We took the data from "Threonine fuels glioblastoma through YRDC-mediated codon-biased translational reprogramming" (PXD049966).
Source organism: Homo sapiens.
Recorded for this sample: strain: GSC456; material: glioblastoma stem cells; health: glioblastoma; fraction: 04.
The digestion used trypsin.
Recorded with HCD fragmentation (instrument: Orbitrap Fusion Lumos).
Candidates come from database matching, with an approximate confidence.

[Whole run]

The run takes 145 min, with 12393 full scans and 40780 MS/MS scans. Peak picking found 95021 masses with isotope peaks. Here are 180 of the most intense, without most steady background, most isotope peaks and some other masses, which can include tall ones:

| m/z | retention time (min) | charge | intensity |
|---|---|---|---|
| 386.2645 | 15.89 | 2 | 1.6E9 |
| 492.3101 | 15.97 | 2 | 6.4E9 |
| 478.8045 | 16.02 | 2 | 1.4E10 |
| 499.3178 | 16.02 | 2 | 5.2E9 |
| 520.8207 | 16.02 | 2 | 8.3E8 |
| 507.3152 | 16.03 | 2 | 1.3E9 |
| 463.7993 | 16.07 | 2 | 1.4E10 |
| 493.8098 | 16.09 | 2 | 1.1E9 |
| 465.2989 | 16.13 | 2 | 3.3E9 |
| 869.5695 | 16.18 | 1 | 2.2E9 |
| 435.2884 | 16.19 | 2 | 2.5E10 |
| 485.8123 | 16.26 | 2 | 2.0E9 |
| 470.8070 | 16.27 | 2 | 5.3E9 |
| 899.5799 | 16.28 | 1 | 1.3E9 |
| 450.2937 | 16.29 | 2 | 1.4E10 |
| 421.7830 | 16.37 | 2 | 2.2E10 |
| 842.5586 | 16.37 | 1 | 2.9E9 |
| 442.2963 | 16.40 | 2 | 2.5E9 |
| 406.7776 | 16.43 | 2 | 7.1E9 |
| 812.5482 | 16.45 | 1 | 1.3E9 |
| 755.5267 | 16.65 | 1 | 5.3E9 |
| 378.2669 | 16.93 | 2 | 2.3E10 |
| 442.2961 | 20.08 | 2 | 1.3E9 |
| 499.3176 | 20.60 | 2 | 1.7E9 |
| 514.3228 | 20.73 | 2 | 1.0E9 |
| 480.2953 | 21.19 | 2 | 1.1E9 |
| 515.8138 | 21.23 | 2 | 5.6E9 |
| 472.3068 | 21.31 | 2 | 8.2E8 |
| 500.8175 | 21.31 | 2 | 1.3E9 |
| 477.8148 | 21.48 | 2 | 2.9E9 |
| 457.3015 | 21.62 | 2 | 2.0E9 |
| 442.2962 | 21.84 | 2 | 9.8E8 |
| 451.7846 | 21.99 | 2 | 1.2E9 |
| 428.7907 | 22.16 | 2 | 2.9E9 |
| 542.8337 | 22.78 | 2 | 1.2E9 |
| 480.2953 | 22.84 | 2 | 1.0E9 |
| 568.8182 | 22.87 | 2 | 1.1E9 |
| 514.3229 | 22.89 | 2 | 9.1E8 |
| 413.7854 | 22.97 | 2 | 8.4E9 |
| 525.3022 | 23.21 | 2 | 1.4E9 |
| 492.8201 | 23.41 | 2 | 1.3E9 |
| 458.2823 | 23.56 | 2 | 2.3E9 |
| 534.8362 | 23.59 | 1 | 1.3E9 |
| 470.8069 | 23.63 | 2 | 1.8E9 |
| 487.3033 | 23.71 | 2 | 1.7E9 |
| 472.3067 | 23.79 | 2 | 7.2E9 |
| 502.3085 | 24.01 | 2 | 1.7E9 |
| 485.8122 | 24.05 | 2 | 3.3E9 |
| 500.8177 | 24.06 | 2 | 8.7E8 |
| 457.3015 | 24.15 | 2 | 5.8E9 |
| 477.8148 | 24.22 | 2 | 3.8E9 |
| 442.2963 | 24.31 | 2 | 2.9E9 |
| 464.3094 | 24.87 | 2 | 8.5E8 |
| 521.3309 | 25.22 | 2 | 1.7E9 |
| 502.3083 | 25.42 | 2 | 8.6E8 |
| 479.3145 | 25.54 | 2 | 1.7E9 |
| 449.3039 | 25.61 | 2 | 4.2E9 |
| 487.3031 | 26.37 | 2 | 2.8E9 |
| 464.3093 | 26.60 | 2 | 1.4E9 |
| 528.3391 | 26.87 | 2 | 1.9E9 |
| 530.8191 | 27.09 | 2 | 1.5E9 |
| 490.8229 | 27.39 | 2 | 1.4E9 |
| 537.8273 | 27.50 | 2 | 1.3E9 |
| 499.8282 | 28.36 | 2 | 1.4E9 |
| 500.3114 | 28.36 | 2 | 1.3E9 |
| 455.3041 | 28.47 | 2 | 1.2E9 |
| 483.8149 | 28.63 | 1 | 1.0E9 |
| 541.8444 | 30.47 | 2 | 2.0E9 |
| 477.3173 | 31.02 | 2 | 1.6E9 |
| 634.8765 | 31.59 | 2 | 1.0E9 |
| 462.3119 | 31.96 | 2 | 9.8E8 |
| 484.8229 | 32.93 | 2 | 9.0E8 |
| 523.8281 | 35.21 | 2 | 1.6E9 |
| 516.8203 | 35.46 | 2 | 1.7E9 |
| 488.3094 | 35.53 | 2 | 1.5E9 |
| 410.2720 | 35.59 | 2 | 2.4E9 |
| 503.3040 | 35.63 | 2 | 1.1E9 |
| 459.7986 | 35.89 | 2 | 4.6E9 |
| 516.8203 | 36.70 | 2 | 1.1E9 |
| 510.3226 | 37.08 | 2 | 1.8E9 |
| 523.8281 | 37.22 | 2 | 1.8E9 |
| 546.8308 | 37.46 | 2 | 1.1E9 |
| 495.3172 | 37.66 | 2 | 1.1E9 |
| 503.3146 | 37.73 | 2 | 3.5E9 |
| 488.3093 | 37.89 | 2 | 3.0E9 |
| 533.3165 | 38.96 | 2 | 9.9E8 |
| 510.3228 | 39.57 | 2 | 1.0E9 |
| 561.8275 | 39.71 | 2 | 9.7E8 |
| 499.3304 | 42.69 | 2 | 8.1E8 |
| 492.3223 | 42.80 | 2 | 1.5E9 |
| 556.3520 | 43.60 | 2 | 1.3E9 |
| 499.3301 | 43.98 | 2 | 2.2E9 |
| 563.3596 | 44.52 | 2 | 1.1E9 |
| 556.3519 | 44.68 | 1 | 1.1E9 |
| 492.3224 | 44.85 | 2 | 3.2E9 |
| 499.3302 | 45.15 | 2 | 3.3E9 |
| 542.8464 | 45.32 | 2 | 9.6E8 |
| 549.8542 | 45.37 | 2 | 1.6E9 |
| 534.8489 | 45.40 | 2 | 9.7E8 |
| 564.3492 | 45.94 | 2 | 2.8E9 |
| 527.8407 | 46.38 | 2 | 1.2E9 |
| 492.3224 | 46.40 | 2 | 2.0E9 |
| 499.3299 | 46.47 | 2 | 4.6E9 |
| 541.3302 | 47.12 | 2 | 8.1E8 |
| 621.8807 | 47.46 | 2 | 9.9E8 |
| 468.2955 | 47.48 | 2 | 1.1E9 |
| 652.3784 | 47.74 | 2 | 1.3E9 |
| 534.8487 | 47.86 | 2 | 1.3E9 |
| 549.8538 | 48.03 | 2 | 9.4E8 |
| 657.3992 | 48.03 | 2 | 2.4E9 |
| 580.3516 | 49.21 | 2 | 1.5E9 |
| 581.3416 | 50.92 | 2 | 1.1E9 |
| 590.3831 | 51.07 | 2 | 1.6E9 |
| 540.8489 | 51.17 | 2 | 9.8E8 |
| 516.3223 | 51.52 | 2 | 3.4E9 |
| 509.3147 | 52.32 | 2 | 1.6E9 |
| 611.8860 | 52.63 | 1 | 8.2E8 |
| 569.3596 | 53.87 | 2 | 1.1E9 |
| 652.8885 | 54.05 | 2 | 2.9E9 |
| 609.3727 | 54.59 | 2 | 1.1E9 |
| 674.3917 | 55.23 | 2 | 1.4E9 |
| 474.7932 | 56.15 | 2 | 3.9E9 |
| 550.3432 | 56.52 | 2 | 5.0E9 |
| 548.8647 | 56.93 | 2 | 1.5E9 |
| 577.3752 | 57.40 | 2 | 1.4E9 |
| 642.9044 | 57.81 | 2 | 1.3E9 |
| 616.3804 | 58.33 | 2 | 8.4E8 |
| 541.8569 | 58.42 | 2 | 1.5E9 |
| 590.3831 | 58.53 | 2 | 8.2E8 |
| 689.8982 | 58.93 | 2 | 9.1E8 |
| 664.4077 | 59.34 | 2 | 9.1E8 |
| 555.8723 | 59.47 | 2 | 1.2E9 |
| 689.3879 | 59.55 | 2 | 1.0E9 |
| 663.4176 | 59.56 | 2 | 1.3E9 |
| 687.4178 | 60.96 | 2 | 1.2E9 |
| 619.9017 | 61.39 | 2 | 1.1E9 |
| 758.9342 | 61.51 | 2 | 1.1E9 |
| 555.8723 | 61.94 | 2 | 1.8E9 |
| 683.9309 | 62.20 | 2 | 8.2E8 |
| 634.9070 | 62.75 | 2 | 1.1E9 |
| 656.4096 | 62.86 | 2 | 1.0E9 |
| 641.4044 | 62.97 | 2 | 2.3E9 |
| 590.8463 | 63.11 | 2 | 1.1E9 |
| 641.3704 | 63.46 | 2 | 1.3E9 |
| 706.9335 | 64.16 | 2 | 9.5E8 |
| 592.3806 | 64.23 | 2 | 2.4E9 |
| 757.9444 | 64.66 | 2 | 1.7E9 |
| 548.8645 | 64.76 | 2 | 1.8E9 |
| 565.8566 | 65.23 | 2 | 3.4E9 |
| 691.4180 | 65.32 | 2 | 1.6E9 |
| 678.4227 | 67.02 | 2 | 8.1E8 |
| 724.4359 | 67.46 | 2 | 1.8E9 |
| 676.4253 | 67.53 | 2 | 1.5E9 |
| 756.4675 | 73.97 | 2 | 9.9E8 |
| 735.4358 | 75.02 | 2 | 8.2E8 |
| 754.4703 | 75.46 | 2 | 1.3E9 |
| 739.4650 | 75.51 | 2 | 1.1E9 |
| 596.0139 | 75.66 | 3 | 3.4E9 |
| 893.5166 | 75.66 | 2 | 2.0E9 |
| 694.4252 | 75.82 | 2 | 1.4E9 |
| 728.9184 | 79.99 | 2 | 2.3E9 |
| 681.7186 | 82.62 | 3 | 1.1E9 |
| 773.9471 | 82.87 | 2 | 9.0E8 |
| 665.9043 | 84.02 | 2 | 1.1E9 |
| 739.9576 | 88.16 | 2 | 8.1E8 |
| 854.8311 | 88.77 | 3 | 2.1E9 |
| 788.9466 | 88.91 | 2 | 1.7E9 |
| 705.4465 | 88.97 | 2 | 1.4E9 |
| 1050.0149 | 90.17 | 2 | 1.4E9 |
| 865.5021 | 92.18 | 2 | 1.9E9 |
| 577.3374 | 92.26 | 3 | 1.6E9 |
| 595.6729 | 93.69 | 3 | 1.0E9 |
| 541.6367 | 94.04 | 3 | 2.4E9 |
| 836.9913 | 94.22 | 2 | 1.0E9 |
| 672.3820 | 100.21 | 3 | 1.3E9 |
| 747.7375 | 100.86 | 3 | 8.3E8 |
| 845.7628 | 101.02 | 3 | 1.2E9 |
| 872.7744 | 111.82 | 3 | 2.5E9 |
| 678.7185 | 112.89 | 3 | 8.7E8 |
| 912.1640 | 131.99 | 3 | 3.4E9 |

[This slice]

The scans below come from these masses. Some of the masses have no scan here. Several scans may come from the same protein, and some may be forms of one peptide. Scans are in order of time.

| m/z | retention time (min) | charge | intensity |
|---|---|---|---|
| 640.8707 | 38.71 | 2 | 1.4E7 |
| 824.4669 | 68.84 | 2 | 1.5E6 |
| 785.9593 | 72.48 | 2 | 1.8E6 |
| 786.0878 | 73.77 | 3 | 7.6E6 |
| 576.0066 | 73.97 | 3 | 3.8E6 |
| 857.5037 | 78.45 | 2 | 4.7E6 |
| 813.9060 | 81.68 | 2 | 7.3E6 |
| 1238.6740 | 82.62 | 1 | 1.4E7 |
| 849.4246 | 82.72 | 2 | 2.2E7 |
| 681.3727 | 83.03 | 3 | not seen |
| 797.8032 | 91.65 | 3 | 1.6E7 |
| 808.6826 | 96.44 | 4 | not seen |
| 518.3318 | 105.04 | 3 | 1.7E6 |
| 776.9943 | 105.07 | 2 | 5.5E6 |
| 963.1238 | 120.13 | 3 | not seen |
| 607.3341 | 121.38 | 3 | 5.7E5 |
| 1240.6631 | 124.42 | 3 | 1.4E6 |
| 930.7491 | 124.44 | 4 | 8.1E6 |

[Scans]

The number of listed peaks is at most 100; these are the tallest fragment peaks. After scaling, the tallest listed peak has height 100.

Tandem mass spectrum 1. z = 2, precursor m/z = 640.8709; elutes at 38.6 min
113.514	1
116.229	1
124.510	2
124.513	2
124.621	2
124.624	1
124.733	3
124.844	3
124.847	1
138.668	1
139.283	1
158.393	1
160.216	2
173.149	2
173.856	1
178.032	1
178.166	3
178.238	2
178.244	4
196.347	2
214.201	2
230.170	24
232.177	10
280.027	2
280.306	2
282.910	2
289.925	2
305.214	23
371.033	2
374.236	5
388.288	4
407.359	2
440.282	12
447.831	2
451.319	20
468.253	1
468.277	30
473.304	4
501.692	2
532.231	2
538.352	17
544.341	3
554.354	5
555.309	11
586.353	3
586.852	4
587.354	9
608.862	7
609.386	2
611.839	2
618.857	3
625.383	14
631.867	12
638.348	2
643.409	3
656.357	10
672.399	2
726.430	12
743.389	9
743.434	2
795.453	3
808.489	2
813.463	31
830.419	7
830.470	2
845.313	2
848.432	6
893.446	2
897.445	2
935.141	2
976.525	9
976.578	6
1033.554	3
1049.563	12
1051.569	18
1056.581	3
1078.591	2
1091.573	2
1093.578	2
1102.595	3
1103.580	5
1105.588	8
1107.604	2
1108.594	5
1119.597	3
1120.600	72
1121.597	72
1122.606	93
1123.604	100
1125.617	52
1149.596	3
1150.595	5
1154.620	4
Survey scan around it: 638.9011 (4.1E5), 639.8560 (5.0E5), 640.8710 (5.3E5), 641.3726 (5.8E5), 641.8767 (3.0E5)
Sequences that fit: no peptide assigned

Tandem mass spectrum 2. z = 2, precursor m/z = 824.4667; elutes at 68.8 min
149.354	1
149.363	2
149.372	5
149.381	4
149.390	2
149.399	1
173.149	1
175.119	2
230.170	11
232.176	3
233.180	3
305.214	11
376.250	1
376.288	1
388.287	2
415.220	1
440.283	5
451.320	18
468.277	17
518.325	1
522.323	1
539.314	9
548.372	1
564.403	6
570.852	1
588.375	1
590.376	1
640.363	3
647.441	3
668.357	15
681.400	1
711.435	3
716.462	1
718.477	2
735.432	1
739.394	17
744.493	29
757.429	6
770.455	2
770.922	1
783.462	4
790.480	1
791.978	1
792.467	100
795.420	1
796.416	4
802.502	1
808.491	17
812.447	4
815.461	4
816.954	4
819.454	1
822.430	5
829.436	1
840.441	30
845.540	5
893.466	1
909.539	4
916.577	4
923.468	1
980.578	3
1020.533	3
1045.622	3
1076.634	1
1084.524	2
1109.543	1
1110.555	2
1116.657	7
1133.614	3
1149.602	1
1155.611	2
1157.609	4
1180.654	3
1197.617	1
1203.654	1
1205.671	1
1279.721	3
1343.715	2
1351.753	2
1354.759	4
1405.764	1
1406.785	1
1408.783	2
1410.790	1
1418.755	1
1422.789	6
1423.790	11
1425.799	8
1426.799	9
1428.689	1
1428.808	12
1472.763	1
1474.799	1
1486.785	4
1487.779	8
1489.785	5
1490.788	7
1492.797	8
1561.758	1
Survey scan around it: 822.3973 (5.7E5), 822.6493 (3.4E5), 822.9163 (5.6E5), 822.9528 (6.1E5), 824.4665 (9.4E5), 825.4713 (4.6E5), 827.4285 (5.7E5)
Sequences that fit:
1) [+304.2071]-YAEATPM[+15.9949]LK[+304.2071] (99%)
Protein: CYFIP-related Rac1 interactor B (CYRIB, Q9NUQ9) (or a close relative)
Peak labels:
792.467 → p-CH4SO 2+
840.441 → b5
744.493 → y4-CH4SO
451.320 → y1
808.491 → y4
468.277 → b1
739.394 → b4
668.357 → b3
305.214 → cleaved tag
539.314 → b2
1116.657 → y8-CH4SO
564.403 → y2
845.540 → y5-CH4SO
440.283 → a1
822.430 → b5-H2O
815.461 → p-H2O 2+
812.447 → a5
916.577 → y6-CH4SO
909.539 → y5
1045.622 → y7-CH4SO
1133.614 → b8-CH4SO
711.435 → y3
1020.533 → b7-CH4SO
1180.654 → y8
647.441 → y3-CH4SO
980.578 → y6
640.363 → a3
1084.524 → b7
1197.617 → b8
790.480 → y4-H2O

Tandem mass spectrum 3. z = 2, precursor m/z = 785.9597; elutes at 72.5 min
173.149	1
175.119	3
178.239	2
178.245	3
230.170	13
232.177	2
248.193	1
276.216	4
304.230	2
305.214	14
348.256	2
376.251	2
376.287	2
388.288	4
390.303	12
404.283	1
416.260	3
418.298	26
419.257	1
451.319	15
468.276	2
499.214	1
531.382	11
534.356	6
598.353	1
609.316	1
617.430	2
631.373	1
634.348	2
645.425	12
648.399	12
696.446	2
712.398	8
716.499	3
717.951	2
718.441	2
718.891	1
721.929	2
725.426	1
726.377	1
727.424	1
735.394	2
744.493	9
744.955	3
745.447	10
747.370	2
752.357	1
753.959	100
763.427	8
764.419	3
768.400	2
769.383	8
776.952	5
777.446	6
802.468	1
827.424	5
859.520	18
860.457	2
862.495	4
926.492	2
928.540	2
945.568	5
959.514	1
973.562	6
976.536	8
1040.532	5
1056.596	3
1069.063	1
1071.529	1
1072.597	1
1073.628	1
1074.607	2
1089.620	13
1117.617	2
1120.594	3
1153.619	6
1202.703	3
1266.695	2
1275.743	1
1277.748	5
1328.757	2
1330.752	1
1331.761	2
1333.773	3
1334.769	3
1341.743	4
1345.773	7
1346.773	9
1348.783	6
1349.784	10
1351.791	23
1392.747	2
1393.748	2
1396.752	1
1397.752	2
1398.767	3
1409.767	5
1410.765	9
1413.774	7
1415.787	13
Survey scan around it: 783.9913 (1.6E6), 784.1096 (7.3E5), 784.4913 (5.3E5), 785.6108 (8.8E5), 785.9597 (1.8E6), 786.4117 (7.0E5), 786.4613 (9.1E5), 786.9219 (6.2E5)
Sequences that fit:
1) [+304.2071]-ILNVDNM[+15.9949]K[+304.2071] (99%)
Protein: TBC1 domain family member 15 (TBC1D15, Q8TC07)
Peak labels:
753.959 → p-CH4SO 2+
418.298 → b1
859.520 → b5
451.319 → y1
305.214 → cleaved tag
1089.620 → y7-CH4SO
648.399 → y3-CH4SO
390.303 → a1
645.425 → b3
531.382 → b2
744.493 → b4
763.427 → y4-CH4SO
976.536 → y6-CH4SO
712.398 → y3
973.562 → b6
1153.619 → y7
534.356 → y2-CH4SO
777.446 → p-NH3 2+
827.424 → y4
945.568 → a6
776.952 → p-H2O 2+
1040.532 → y6
862.495 → y5-CH4SO
1120.594 → b7
1056.596 → b7-CH4SO
716.499 → a4
926.492 → y5
617.430 → a3
598.353 → y2

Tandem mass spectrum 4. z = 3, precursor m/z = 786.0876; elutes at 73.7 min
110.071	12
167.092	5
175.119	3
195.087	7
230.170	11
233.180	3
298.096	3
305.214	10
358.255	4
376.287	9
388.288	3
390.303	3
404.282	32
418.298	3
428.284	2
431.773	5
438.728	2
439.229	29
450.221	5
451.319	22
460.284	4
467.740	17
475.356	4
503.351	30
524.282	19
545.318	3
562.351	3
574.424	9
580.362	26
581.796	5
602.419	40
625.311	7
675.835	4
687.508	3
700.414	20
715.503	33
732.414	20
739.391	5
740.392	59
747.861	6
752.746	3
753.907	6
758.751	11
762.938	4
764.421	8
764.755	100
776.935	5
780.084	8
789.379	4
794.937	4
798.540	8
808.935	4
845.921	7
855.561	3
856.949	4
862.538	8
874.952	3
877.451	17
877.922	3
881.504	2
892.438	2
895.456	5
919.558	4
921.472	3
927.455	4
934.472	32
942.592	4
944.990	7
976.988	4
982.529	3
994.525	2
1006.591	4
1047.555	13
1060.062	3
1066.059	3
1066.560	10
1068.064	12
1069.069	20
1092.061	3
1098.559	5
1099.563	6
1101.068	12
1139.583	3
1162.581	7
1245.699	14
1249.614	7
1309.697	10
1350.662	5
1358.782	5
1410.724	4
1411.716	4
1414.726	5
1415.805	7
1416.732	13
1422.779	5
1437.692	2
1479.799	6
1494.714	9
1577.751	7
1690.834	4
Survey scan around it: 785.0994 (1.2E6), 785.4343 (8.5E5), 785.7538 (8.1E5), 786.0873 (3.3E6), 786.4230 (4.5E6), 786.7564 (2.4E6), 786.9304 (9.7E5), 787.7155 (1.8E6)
Sequences that fit:
1) [+304.2071]-VVVLM[+15.9949]GSTSDLGHC[+57.0215]EK[+304.2071] (99%)
Protein: Bifunctional phosphoribosylaminoimidazole carboxylase/phosphoribosylaminoimidazole succinocarboxamide synthetase (PAICS, P22234)
Peak labels:
764.755 → p-CH4SO 3+
740.392 → y3
602.419 → b3
715.503 → b4
934.472 → y5
404.282 → b1
503.351 → b2
439.229 → y4 2+
580.362 → y2
451.319 → y1
524.282 → y6 2+
877.451 → y4
467.740 → y5 2+
1245.699 → b10-CH4SO
1047.555 → y6
110.071 → H immonium
305.214 → cleaved tag
1309.697 → b10
376.287 → a1
574.424 → a3
1494.714 → y11
862.538 → b5
798.540 → b5-CH4SO
780.084 → p-H2O 3+
845.921 → y13-CH4SO 2+
1415.805 → b12-CH4SO
625.311 → y8 2+
944.990 → y15-CH4SO 2+
1577.751 → y12-CH4SO
1162.581 → y7
195.087 → int(GH)
1249.614 → y8
1479.799 → b12
747.861 → y11 2+
581.796 → y7 2+
895.456 → y14-CH4SO 2+
1350.662 → y9
1422.779 → b11
167.092 → int(GH-CO)
1358.782 → b11-CH4SO
675.835 → y9 2+
808.935 → b13 2+
927.455 → y14 2+
942.592 → b7-CH4SO
1690.834 → y13-CH4SO
919.558 → b6
475.356 → a2
976.988 → y15 2+
1006.591 → b7
877.922 → y13 2+
855.561 → b6-CH4SO
687.508 → a4
562.351 → y2-H2O
298.096 → int(HC[+57.0215])
1437.692 → y10

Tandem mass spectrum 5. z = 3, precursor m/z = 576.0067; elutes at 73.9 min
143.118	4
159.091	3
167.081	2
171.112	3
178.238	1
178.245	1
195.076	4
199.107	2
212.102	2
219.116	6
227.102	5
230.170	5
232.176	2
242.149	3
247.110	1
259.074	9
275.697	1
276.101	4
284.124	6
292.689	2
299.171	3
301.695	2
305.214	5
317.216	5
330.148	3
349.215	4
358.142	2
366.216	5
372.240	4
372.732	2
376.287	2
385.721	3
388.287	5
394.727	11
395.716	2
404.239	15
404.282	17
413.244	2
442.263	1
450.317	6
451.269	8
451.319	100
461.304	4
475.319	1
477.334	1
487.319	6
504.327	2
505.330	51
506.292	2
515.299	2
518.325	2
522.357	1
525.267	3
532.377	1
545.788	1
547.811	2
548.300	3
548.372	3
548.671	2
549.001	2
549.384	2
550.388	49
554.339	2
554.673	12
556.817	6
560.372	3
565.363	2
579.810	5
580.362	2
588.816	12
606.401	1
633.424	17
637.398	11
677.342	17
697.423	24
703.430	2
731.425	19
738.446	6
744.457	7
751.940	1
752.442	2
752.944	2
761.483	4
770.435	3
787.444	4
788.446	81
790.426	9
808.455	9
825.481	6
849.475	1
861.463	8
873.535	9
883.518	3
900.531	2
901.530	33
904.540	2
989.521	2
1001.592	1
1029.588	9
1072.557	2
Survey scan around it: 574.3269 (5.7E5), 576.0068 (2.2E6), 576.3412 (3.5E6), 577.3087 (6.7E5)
Sequences that fit:
1) [+304.2071]-VTPEGLQM[+15.9949]VK[+304.2071] (99%)
Protein: Bifunctional phosphoribosylaminoimidazole carboxylase/phosphoribosylaminoimidazole succinocarboxamide synthetase (PAICS, P22234)
Peak labels:
451.319 → y1
788.446 → b5
505.330 → b2
550.388 → y2
901.530 → b6
697.423 → y3
731.425 → b4
404.282 → b1
633.424 → y3-CH4SO
554.673 → p-CH4SO 3+
808.455 → y4-NH3
1029.588 → b7
873.535 → a6
219.116 → int(M[+15.9949]V-CO)
284.124 → int(PEG)
825.481 → y4
487.319 → b2-H2O
305.214 → cleaved tag
227.102 → int(PE)
317.216 → y3-CH4SO 2+
349.215 → y3 2+
761.483 → y4-CH4SO
276.101 → int(QM[+15.9949])
143.118 → int(GL-CO)
171.112 → int(GL)
242.149 → int(LQ)
770.435 → b5-H2O
883.518 → b6-H2O
525.267 → int(PEGLQ)
299.171 → int(GLQ)
376.287 → a1
703.430 → a4
413.244 → y4 2+
199.107 → int(TP)
275.697 → y2 2+
247.110 → int(M[+15.9949]V)
477.334 → a2
1001.592 → a7
532.377 → y2-H2O

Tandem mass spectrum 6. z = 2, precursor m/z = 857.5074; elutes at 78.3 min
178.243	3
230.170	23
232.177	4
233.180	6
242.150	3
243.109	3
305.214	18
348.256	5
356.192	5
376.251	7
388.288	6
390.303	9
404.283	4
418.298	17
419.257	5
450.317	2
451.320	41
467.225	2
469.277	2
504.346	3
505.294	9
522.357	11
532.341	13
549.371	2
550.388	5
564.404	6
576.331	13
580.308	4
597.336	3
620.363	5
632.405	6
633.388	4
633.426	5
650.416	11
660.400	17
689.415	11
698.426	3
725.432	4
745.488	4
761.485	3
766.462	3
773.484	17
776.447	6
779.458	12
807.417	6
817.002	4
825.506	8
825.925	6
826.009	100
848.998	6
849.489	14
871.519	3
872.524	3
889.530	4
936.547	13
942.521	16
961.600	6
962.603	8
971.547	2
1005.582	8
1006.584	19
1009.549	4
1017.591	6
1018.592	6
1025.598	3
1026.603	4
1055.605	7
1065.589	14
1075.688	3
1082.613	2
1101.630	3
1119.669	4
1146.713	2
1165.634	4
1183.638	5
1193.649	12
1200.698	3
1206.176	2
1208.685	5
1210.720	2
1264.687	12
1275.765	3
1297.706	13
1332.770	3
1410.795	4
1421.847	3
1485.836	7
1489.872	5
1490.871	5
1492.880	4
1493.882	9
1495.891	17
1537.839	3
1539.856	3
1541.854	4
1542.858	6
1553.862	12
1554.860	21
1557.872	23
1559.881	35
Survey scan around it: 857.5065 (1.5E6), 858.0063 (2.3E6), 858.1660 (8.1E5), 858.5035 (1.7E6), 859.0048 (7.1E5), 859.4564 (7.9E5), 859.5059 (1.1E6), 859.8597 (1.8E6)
Sequences that fit:
1) [+304.2071]-AEAISLQM[+15.9949]VK[+304.2071] (90%)
Protein: TBC1 domain family member 15 (TBC1D15, Q8TC07)
Peak labels:
451.320 → y1
305.214 → cleaved tag
576.331 → b3
689.415 → b4
505.294 → b2
825.506 → p-CH4SO 2+
376.251 → b1
961.600 → y6-CH4SO
776.447 → b5
1018.592 → b7 iso1
848.998 → p-NH3 2+
1017.591 → b7
550.388 → y2
633.426 → y3-CH4SO
348.256 → a1
889.530 → b6
1025.598 → y6
871.519 → b6-H2O
761.485 → y4-CH4SO
Another precursor seems to contribute: [+304.2071]-INQLYEQAK[+304.2071], 2+, precursor 858.00. Ions: y2 522.357, b2 532.341, y3 650.416, b3 660.400, b4 773.484, y4 779.458, b5 936.547, y5 942.521, y6 1055.605, b6 1065.589, b7 1193.649, b8 1264.687, y8 1297.706

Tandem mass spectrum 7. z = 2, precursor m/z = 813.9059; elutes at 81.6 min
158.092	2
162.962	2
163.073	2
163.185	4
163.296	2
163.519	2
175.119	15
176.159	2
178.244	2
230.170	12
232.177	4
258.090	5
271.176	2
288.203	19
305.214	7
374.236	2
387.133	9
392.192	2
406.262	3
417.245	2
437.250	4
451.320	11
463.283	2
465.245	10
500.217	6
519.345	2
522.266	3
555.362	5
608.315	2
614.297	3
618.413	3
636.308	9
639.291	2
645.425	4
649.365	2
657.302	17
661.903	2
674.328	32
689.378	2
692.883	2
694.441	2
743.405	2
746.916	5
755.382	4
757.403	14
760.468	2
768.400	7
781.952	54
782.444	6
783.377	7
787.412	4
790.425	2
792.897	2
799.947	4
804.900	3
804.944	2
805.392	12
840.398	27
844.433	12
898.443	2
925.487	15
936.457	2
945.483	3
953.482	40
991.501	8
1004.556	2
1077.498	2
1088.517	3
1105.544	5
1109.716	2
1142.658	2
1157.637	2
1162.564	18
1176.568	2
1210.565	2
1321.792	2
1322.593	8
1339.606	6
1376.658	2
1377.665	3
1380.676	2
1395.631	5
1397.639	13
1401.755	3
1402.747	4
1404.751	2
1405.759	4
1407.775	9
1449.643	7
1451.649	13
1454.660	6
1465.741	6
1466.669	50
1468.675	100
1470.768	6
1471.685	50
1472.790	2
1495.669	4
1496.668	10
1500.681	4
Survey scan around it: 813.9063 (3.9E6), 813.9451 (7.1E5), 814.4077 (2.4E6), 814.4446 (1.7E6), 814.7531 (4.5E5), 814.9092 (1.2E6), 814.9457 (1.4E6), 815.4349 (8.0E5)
Sequences that fit:
1) [+304.2071]-C[+57.0215]GNFGIPC[+57.0215]ELR (99%)
Protein: Bifunctional phosphoribosylaminoimidazole carboxylase/phosphoribosylaminoimidazole succinocarboxamide synthetase (PAICS, P22234)
Peak labels:
953.482 → b6
674.328 → y5
840.398 → b5
288.203 → y2
1162.564 → y10
657.302 → y5-NH3
175.119 → y1
925.487 → a6
844.433 → y7
805.392 → p-NH3 2+
465.245 → b1
636.308 → b3
387.133 → int(PC[+57.0215]E)
991.501 → y8
1322.593 → b9-NH3
305.214 → cleaved tag
783.377 → b4
1339.606 → b9
500.217 → int(IPC[+57.0215]E)
1105.544 → y9
437.250 → a1
787.412 → y6
755.382 → a4
804.900 → p-H2O 2+
1088.517 → y9-NH3
522.266 → b2
271.176 → y2-NH3
158.092 → y1-NH3
936.457 → b6-NH3
417.245 → y3
608.315 → a3
1210.565 → b8

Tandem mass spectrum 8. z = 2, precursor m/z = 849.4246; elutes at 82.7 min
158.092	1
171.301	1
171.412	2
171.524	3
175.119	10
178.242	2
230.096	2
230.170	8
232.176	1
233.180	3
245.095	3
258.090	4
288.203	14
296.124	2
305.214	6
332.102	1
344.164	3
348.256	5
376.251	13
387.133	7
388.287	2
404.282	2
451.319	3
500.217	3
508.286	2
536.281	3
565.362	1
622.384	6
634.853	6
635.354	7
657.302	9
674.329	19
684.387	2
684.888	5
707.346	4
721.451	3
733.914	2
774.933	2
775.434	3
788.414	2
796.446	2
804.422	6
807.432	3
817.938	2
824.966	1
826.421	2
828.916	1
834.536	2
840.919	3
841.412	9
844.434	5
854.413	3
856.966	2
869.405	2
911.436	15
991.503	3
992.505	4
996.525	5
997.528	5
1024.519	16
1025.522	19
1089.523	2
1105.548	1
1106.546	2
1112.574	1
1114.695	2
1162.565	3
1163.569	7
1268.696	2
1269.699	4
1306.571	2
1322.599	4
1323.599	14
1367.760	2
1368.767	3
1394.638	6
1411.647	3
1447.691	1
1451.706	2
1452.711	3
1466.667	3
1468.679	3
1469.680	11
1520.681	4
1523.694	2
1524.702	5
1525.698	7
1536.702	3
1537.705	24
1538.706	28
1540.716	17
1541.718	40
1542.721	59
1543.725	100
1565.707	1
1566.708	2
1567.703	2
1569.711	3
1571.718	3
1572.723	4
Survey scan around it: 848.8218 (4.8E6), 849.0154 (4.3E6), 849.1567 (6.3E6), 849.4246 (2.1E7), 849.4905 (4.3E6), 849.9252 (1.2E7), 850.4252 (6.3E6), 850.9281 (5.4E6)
Compared with scan 7, this peptide measures about 71.04 Da heavier. Recurring here: scan 7's y1, y2, y5, y7, y8, y9 and y10. Moved by the same mass: that scan's b1 to 536.281 (b2 here), b3 to 707.346 (b4 here), b4 to 854.413 (b5 here), b5 to 911.436 (b6 here), b6 to 1024.519 (b7 here).
Sequences that fit:
1) [+304.2071]-AC[+57.0215]GNFGIPC[+57.0215]ELR (99%)
Protein: Bifunctional phosphoribosylaminoimidazole carboxylase/phosphoribosylaminoimidazole succinocarboxamide synthetase (PAICS, P22234)
Peak labels:
1025.522 → b7 iso1
674.329 → y5
1024.519 → b7
911.436 → b6
288.203 → y2
376.251 → b1
175.119 → y1
657.302 → y5-NH3
387.133 → int(PC[+57.0215]E)
305.214 → cleaved tag
997.528 → a7 iso1
844.434 → y7
996.525 → a7
348.256 → a1
1322.599 → y11
707.346 → b4
1162.565 → y10
854.413 → b5
840.919 → p-NH3 2+
536.281 → b2
991.503 → y8
500.217 → int(IPC[+57.0215]E)
826.421 → y7-H2O
508.286 → a2
158.092 → y1-NH3
1105.548 → y9
332.102 → int(C[+57.0215]GN)
Another precursor seems to contribute: [+304.2071]-VK[+304.2071]DSDDVPM[+15.9949]VLVGNK[+304.2071], 3+, precursor 848.82. Ions: y1 451.319, y2 565.362, y3 622.384, y4 721.451, y5 834.536, b6 1268.696, b7 1367.760

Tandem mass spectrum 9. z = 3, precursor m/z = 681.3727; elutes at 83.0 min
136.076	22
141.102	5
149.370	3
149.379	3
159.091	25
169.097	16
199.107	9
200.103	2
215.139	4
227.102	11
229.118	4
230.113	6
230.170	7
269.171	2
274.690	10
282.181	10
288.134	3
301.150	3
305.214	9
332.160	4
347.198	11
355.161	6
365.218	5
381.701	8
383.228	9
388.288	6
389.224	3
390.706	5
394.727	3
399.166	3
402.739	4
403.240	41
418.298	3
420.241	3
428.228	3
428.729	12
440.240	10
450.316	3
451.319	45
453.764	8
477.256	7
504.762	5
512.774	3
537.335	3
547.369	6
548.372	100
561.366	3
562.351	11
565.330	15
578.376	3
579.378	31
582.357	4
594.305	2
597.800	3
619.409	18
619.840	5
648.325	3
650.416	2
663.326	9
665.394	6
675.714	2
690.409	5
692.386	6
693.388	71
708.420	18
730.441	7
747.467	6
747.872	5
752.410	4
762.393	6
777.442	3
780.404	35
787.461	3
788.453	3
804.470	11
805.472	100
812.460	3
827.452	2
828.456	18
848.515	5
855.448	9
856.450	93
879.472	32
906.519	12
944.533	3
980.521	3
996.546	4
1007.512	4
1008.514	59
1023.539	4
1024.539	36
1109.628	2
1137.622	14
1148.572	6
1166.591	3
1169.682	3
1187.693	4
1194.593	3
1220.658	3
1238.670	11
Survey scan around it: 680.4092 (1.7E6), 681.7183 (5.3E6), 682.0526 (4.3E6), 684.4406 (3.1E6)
Sequences that fit:
1) [+304.2071]-DSSSVVEWTQAPK[+304.2071] (99%)
Protein: TBC1 domain family member 15 (TBC1D15, Q8TC07)
Peak labels:
548.372 → y2
1008.514 → b7
451.319 → y1
780.404 → b5
879.472 → b6
159.091 → W immonium
619.409 → y3
274.690 → y2 2+
305.214 → cleaved tag
663.326 → b4-H2O
730.441 → y4-NH3
762.393 → b5-H2O
747.467 → y4
848.515 → y5
752.410 → a5
301.150 → int(TQA)
1194.593 → b8
420.241 → b1
980.521 → a7
594.305 → b3

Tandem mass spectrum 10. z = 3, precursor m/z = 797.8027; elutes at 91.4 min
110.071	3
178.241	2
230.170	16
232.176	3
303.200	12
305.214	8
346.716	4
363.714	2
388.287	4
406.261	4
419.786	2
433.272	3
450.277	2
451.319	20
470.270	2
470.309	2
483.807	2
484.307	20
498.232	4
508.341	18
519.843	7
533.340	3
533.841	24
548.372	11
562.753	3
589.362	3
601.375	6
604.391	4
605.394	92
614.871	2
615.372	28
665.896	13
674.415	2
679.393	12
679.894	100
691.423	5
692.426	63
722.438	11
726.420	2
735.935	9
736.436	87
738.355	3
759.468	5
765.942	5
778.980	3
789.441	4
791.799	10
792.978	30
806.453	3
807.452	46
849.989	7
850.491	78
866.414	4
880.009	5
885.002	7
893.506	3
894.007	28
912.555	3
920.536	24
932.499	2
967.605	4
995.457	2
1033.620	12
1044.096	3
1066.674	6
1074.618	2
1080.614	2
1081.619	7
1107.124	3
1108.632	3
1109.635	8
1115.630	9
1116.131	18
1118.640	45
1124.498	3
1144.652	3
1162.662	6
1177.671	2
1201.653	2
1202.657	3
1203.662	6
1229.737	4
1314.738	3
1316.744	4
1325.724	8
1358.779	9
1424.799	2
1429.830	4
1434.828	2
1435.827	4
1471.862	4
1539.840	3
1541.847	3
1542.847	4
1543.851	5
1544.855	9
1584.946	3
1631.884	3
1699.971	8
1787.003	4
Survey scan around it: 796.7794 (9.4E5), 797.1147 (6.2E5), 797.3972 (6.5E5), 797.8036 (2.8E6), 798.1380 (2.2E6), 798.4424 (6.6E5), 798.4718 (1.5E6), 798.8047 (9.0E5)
Sequences that fit:
1) [+304.2071]-TK[+304.2071]EVYELLDSPGK[+304.2071] (99%)
Protein: Bifunctional phosphoribosylaminoimidazole carboxylase/phosphoribosylaminoimidazole succinocarboxamide synthetase (PAICS, P22234)
Peak labels:
679.894 → b6 2+
605.394 → y3
736.436 → b7 2+
850.491 → b9 2+
692.426 → y4
807.452 → y5
792.978 → b8 2+
894.007 → b10 2+
615.372 → b5 2+
533.841 → b4 2+
920.536 → y6
484.307 → b3 2+
451.319 → y1
508.341 → y2
1033.620 → y7
303.200 → y3 2+
791.799 → p-H2O 3+
1358.779 → b6
1325.724 → y9
1699.971 → b9
305.214 → cleaved tag
885.002 → b10-H2O 2+
1162.662 → y8
1066.674 → b4
1229.737 → b5
967.605 → b3
1787.003 → b10
1471.862 → b7
406.261 → b1
346.716 → y4 2+
789.441 → y5-H2O
1144.652 → y8-H2O
1584.946 → b8
419.786 → b2 2+
1424.799 → y10
674.415 → y4-H2O

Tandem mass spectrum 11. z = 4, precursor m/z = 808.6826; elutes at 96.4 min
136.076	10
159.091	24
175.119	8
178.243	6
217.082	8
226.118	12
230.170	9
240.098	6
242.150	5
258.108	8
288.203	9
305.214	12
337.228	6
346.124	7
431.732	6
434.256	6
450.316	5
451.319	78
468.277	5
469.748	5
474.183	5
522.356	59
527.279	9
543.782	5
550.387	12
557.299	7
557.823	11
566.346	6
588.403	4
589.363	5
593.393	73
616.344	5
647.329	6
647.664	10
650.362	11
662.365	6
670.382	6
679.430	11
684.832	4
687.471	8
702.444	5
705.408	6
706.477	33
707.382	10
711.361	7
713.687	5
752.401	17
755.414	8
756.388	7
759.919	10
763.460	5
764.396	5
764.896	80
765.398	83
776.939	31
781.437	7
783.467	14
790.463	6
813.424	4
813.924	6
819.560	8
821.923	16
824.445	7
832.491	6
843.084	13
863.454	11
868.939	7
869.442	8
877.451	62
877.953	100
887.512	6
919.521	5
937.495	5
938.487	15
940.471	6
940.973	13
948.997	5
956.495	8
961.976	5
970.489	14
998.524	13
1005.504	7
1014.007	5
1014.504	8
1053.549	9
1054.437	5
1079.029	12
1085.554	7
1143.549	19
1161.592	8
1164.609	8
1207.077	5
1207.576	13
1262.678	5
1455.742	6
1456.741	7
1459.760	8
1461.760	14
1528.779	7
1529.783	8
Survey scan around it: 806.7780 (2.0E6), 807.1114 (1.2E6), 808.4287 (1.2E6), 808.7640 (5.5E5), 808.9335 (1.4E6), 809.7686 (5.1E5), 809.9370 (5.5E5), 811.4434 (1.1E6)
Sequences that fit:
1) [+304.2071]-FK[+304.2071]DDANNDPQWSEEQLIAAK[+304.2071] (99%)
Protein: Bifunctional phosphoribosylaminoimidazole carboxylase/phosphoribosylaminoimidazole succinocarboxamide synthetase (PAICS, P22234)
Peak labels:
877.953 → b10 2+ iso1
765.398 → b8 2+ iso1
764.896 → b8 2+
451.319 → y1
593.393 → y3
877.451 → b10 2+
522.356 → y2
706.477 → y4
159.091 → W immonium
970.489 → b11 2+
1207.576 → b15 2+ iso1
305.214 → cleaved tag
650.362 → b6 2+
557.823 → b4 2+
707.382 → b7 2+
1529.783 → b8 iso1
869.442 → b10-NH3 2+ iso1
1014.504 → b12 2+ iso1
819.560 → y5
346.124 → int(SEE)
868.939 → b10-NH3 2+
756.388 → b8-NH3 2+
1528.779 → b8
813.924 → b9 2+ iso1
1207.077 → b15 2+
1014.007 → b12 2+
474.183 → int(SEEQ)
961.976 → b11-NH3 2+
813.424 → b9 2+

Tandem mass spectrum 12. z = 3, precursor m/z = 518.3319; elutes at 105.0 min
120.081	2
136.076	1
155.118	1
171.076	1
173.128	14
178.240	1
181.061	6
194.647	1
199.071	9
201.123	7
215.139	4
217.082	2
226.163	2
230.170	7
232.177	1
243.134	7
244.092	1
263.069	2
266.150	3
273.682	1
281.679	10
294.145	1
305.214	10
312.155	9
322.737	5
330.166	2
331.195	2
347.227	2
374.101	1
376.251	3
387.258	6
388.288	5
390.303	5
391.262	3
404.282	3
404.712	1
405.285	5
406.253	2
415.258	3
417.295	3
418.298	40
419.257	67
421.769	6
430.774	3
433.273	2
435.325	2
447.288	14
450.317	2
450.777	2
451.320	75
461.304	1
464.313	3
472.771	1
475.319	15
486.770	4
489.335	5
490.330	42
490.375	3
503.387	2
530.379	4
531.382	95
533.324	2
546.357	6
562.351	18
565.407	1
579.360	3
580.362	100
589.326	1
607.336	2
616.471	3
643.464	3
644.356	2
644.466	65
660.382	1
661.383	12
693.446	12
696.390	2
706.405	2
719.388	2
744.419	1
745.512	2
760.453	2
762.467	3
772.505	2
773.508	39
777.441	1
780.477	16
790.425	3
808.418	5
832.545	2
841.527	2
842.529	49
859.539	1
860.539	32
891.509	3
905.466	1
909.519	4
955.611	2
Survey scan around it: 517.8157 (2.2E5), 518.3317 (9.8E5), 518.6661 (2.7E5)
Sequences that fit:
1) [+304.2071]-LLIESLEK[+304.2071] (99%)
Protein: TBC1 domain family member 15 (TBC1D15, Q8TC07)
Peak labels:
580.362 → y2
531.382 → b2
451.320 → y1
644.466 → b3
842.529 → b5-H2O
418.298 → b1
773.508 → b4
860.539 → b5
562.351 → y2-H2O
780.477 → y4
173.128 → int(SL-CO)
693.446 → y3
281.679 → y2-H2O 2+
305.214 → cleaved tag
199.071 → int(ES-H2O)
312.155 → int(IES-H2O)
243.134 → int(IE)
201.123 → int(SL)
390.303 → a1
909.519 → y5
215.139 → int(IE-CO)
891.509 → y5-H2O
616.471 → a3
762.467 → y4-H2O
745.512 → a4
217.082 → int(ES)
330.166 → int(IES)
503.387 → a2
347.227 → y3 2+
832.545 → a5
955.611 → b6-H2O
226.163 → y1 2+

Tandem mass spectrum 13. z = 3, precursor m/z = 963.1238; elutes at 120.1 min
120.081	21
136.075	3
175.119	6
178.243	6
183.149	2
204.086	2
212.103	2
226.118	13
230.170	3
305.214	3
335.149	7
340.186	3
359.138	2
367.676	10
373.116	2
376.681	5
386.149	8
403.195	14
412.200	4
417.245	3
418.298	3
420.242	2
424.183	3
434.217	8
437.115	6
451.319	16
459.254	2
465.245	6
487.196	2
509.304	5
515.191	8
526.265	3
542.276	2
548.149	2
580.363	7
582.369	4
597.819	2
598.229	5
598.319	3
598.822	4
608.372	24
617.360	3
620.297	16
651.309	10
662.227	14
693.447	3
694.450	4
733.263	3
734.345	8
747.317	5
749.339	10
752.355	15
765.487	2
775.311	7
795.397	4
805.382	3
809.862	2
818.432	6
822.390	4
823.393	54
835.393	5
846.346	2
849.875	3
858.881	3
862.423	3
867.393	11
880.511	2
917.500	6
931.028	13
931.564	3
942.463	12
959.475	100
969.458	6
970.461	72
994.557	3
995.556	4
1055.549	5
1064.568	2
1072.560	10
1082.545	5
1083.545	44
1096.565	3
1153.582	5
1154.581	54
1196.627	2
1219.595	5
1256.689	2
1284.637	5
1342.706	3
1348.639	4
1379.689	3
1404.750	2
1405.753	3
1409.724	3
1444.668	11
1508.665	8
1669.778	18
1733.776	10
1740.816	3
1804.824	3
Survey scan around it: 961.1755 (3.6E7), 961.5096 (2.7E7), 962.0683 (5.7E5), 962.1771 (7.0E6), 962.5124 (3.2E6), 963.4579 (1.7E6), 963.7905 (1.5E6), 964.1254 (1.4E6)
Sequences that fit:
1) [+304.2071]-C[+57.0215]GETAFIAPQC[+57.0215]EM[+15.9949]IPIEWVC[+57.0215]R (99%)
Protein: Bifunctional phosphoribosylaminoimidazole carboxylase/phosphoribosylaminoimidazole succinocarboxamide synthetase (PAICS, P22234)
Peak labels:
959.475 → y7
970.461 → b6
1154.581 → b8
823.393 → b5
1083.545 → b7
120.081 → F immonium
1669.778 → y13-CH4SO
620.297 → y4
752.355 → b4
662.227 → int(PQC[+57.0215]EM[+15.9949])
226.118 → int(PQ)
942.463 → a6
1444.668 → y11-CH4SO
867.393 → y13 2+
749.339 → y5
1733.776 → y13
651.309 → b3
1072.560 → y8
386.149 → int(PQC[+57.0215])
434.217 → y3
1508.665 → y11
515.191 → int(PQC[+57.0215]E)
734.345 → b4-H2O
775.311 → int(PQC[+57.0215]EM[+15.9949]I)
335.149 → y2
437.115 → int(C[+57.0215]EM[+15.9949])
465.245 → b1
175.119 → y1
1219.595 → y9
835.393 → y13-CH4SO 2+
1284.637 → y10-CH4SO
1055.549 → a7
1348.639 → y10
795.397 → a5
862.423 → y6
305.214 → cleaved tag
340.186 → int(PIE)
1740.816 → y14-CH4SO
805.382 → b5-H2O
526.265 → int(PIEW)
1804.824 → y14
1379.689 → b10
858.881 → y13-NH3 2+
809.862 → y12-H2O 2+

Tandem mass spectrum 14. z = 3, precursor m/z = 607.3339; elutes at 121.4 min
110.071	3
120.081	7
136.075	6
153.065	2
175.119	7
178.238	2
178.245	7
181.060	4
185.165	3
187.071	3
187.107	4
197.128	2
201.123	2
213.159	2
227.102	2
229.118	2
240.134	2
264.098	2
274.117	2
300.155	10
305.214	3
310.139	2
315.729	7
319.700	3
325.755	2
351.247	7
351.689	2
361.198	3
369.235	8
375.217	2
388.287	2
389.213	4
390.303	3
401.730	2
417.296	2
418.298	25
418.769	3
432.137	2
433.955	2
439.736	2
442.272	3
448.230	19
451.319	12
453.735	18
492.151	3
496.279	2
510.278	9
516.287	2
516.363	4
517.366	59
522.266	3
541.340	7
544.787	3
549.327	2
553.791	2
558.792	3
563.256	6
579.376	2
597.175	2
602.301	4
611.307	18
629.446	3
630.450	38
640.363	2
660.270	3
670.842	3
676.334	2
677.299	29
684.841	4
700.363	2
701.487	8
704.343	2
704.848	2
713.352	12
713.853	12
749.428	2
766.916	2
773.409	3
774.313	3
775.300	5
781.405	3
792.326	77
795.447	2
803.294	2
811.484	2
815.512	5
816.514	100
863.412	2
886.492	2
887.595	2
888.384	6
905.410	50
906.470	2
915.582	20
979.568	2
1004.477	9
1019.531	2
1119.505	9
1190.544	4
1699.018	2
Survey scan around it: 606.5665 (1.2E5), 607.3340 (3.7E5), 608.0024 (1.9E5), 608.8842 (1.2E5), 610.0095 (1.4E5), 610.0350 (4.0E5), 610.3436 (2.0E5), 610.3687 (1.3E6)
Sequences that fit:
1) [+304.2071]-IVLADVIDNDSWR (99%)
Protein: Bifunctional phosphoribosylaminoimidazole carboxylase/phosphoribosylaminoimidazole succinocarboxamide synthetase (PAICS, P22234)
Peak labels:
816.514 → b5
792.326 → y6
517.366 → b2
905.410 → y7
630.450 → b3
677.299 → y5
418.298 → b1
915.582 → b6
448.230 → y3
300.155 → int(LAD)
1119.505 → y9
1004.477 → y8
701.487 → b4
175.119 → y1
563.256 → y4
888.384 → y7-NH3
775.300 → y6-NH3
1190.544 → y10
361.198 → y2
187.071 → int(AD)
390.303 → a1
185.165 → int(VL-CO)
305.214 → cleaved tag
774.313 → y6-H2O
660.270 → y5-NH3
229.118 → int(ID)
213.159 → int(VL)
274.117 → int(SW)
432.137 → int(DNDS)
201.123 → int(ID-CO)

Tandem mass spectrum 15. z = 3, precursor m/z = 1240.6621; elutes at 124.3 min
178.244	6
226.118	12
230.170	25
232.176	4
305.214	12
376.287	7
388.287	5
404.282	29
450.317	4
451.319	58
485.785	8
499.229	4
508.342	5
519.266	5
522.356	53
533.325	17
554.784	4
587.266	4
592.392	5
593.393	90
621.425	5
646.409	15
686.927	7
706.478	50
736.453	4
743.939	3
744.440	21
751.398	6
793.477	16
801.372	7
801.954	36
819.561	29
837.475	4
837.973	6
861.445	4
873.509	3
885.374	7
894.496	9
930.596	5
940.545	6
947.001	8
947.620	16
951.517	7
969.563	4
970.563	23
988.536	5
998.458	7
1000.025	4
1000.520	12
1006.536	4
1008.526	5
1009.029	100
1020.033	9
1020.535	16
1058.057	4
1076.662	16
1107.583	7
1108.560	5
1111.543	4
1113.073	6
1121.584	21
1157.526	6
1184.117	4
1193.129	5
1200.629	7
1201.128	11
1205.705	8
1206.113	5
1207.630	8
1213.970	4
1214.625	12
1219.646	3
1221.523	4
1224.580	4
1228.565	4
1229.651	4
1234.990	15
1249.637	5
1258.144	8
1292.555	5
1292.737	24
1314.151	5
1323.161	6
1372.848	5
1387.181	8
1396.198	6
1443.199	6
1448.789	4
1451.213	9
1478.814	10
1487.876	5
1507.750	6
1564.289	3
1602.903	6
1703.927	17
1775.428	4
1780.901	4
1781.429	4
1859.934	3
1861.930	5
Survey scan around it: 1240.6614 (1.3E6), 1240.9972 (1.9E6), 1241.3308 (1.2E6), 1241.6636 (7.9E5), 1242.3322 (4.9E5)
Compared with scan 11, the neutral mass is about 488.26 Da heavier. Recurring here: that scan's y1, y2, y3, y4 and y5. Shifted by that mass, divided by the ion's charge: scan 11's b4 2+ to 801.954 (b8 2+ here), b6 2+ to 894.496 (b10 2+ here), b7 2+ to 951.517 (b11 2+ here), b8 2+ to 1009.029 (b12 2+ here), b10 2+ to 1121.584 (b14 2+ here).
Sequences that fit:
1) [+304.2071]-VELFFK[+304.2071]DDANNDPQWSEEQLIAAK[+304.2071] (99%)
Protein: Bifunctional phosphoribosylaminoimidazole carboxylase/phosphoribosylaminoimidazole succinocarboxamide synthetase (PAICS, P22234)
Peak labels:
1009.029 → b12 2+
593.393 → y3
451.319 → y1
522.356 → y2
706.478 → y4
801.954 → b8 2+
819.561 → y5
404.282 → b1
1292.737 → y9
1121.584 → b14 2+
744.440 → b7 2+
1703.927 → y12
533.325 → b2
947.620 → y6
1076.662 → y7
793.477 → b4
1234.990 → p-NH3 3+
646.409 → b3
305.214 → cleaved tag
1000.520 → b12-NH3 2+
1214.625 → b15 2+
226.118 → int(PQ)
1478.814 → y10
894.496 → b10 2+
1451.213 → b19 2+
1205.705 → y8
1387.181 → b18 2+
1258.144 → b16 2+
951.517 → b11 2+
376.287 → a1
686.927 → b6 2+
1113.073 → b14-NH3 2+
1602.903 → b8
940.545 → b5
837.973 → b9 2+ iso1
1507.750 → b20 2+
1249.637 → b16-NH3 2+
1372.848 → b6
930.596 → y6-NH3
1206.113 → b15-NH3 2+
1314.151 → b17-NH3 2+
1487.876 → b7
499.229 → int(PQWS)
837.475 → b9 2+
1000.025 → b12-H2O 2+
1564.289 → b21 2+

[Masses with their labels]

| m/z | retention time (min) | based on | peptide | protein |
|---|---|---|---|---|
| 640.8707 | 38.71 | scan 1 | unknown | - |
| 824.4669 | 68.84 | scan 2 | [+304.2071]-YAEATPM[+15.9949]LK[+304.2071] | CYRIB (or a close relative) |
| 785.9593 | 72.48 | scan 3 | [+304.2071]-ILNVDNM[+15.9949]K[+304.2071] | TBC1D15 |
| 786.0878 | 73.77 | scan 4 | [+304.2071]-VVVLM[+15.9949]GSTSDLGHC[+57.0215]EK[+304.2071] | PAICS |
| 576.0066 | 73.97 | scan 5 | [+304.2071]-VTPEGLQM[+15.9949]VK[+304.2071] | PAICS |
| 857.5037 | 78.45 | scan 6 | [+304.2071]-AEAISLQM[+15.9949]VK[+304.2071] | TBC1D15 |
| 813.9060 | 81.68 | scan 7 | [+304.2071]-C[+57.0215]GNFGIPC[+57.0215]ELR | PAICS |
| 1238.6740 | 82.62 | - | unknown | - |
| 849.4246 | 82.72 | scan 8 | [+304.2071]-AC[+57.0215]GNFGIPC[+57.0215]ELR | PAICS |
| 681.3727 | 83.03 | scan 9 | [+304.2071]-DSSSVVEWTQAPK[+304.2071] | TBC1D15 |
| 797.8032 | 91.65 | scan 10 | [+304.2071]-TK[+304.2071]EVYELLDSPGK[+304.2071] | PAICS |
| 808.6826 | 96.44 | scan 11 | [+304.2071]-FK[+304.2071]DDANNDPQWSEEQLIAAK[+304.2071] | PAICS |
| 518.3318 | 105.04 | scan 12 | [+304.2071]-LLIESLEK[+304.2071] | TBC1D15 |
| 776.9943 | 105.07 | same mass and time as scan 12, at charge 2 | [+304.2071]-LLIESLEK[+304.2071] | TBC1D15 |
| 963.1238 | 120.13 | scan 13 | [+304.2071]-C[+57.0215]GETAFIAPQC[+57.0215]EM[+15.9949]IPIEWVC[+57.0215]R | PAICS |
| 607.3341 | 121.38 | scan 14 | [+304.2071]-IVLADVIDNDSWR | PAICS |
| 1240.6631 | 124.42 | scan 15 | [+304.2071]-VELFFK[+304.2071]DDANNDPQWSEEQLIAAK[+304.2071] | PAICS |
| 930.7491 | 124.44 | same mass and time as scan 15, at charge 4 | [+304.2071]-VELFFK[+304.2071]DDANNDPQWSEEQLIAAK[+304.2071] | PAICS |

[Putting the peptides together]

- Scans 3, 6, 9 and 12: 4 peptides of TBC1 domain family member 15 (TBC1D15, Q8TC07). These scans cover residues 69-81, 172-179, 332-339 and 607-616 of its 691 residues.
- Scans 4, 5, 7, 8, 10, 11, 13, 14 and 15: 9 peptides of Bifunctional phosphoribosylaminoimidazole carboxylase/phosphoribosylaminoimidazole succinocarboxamide synthetase (PAICS, P22234). These scans cover residues 18-30, 81-101, 126-149, 203-215, 237-246, 268-283 and 287-298 of its 425 residues.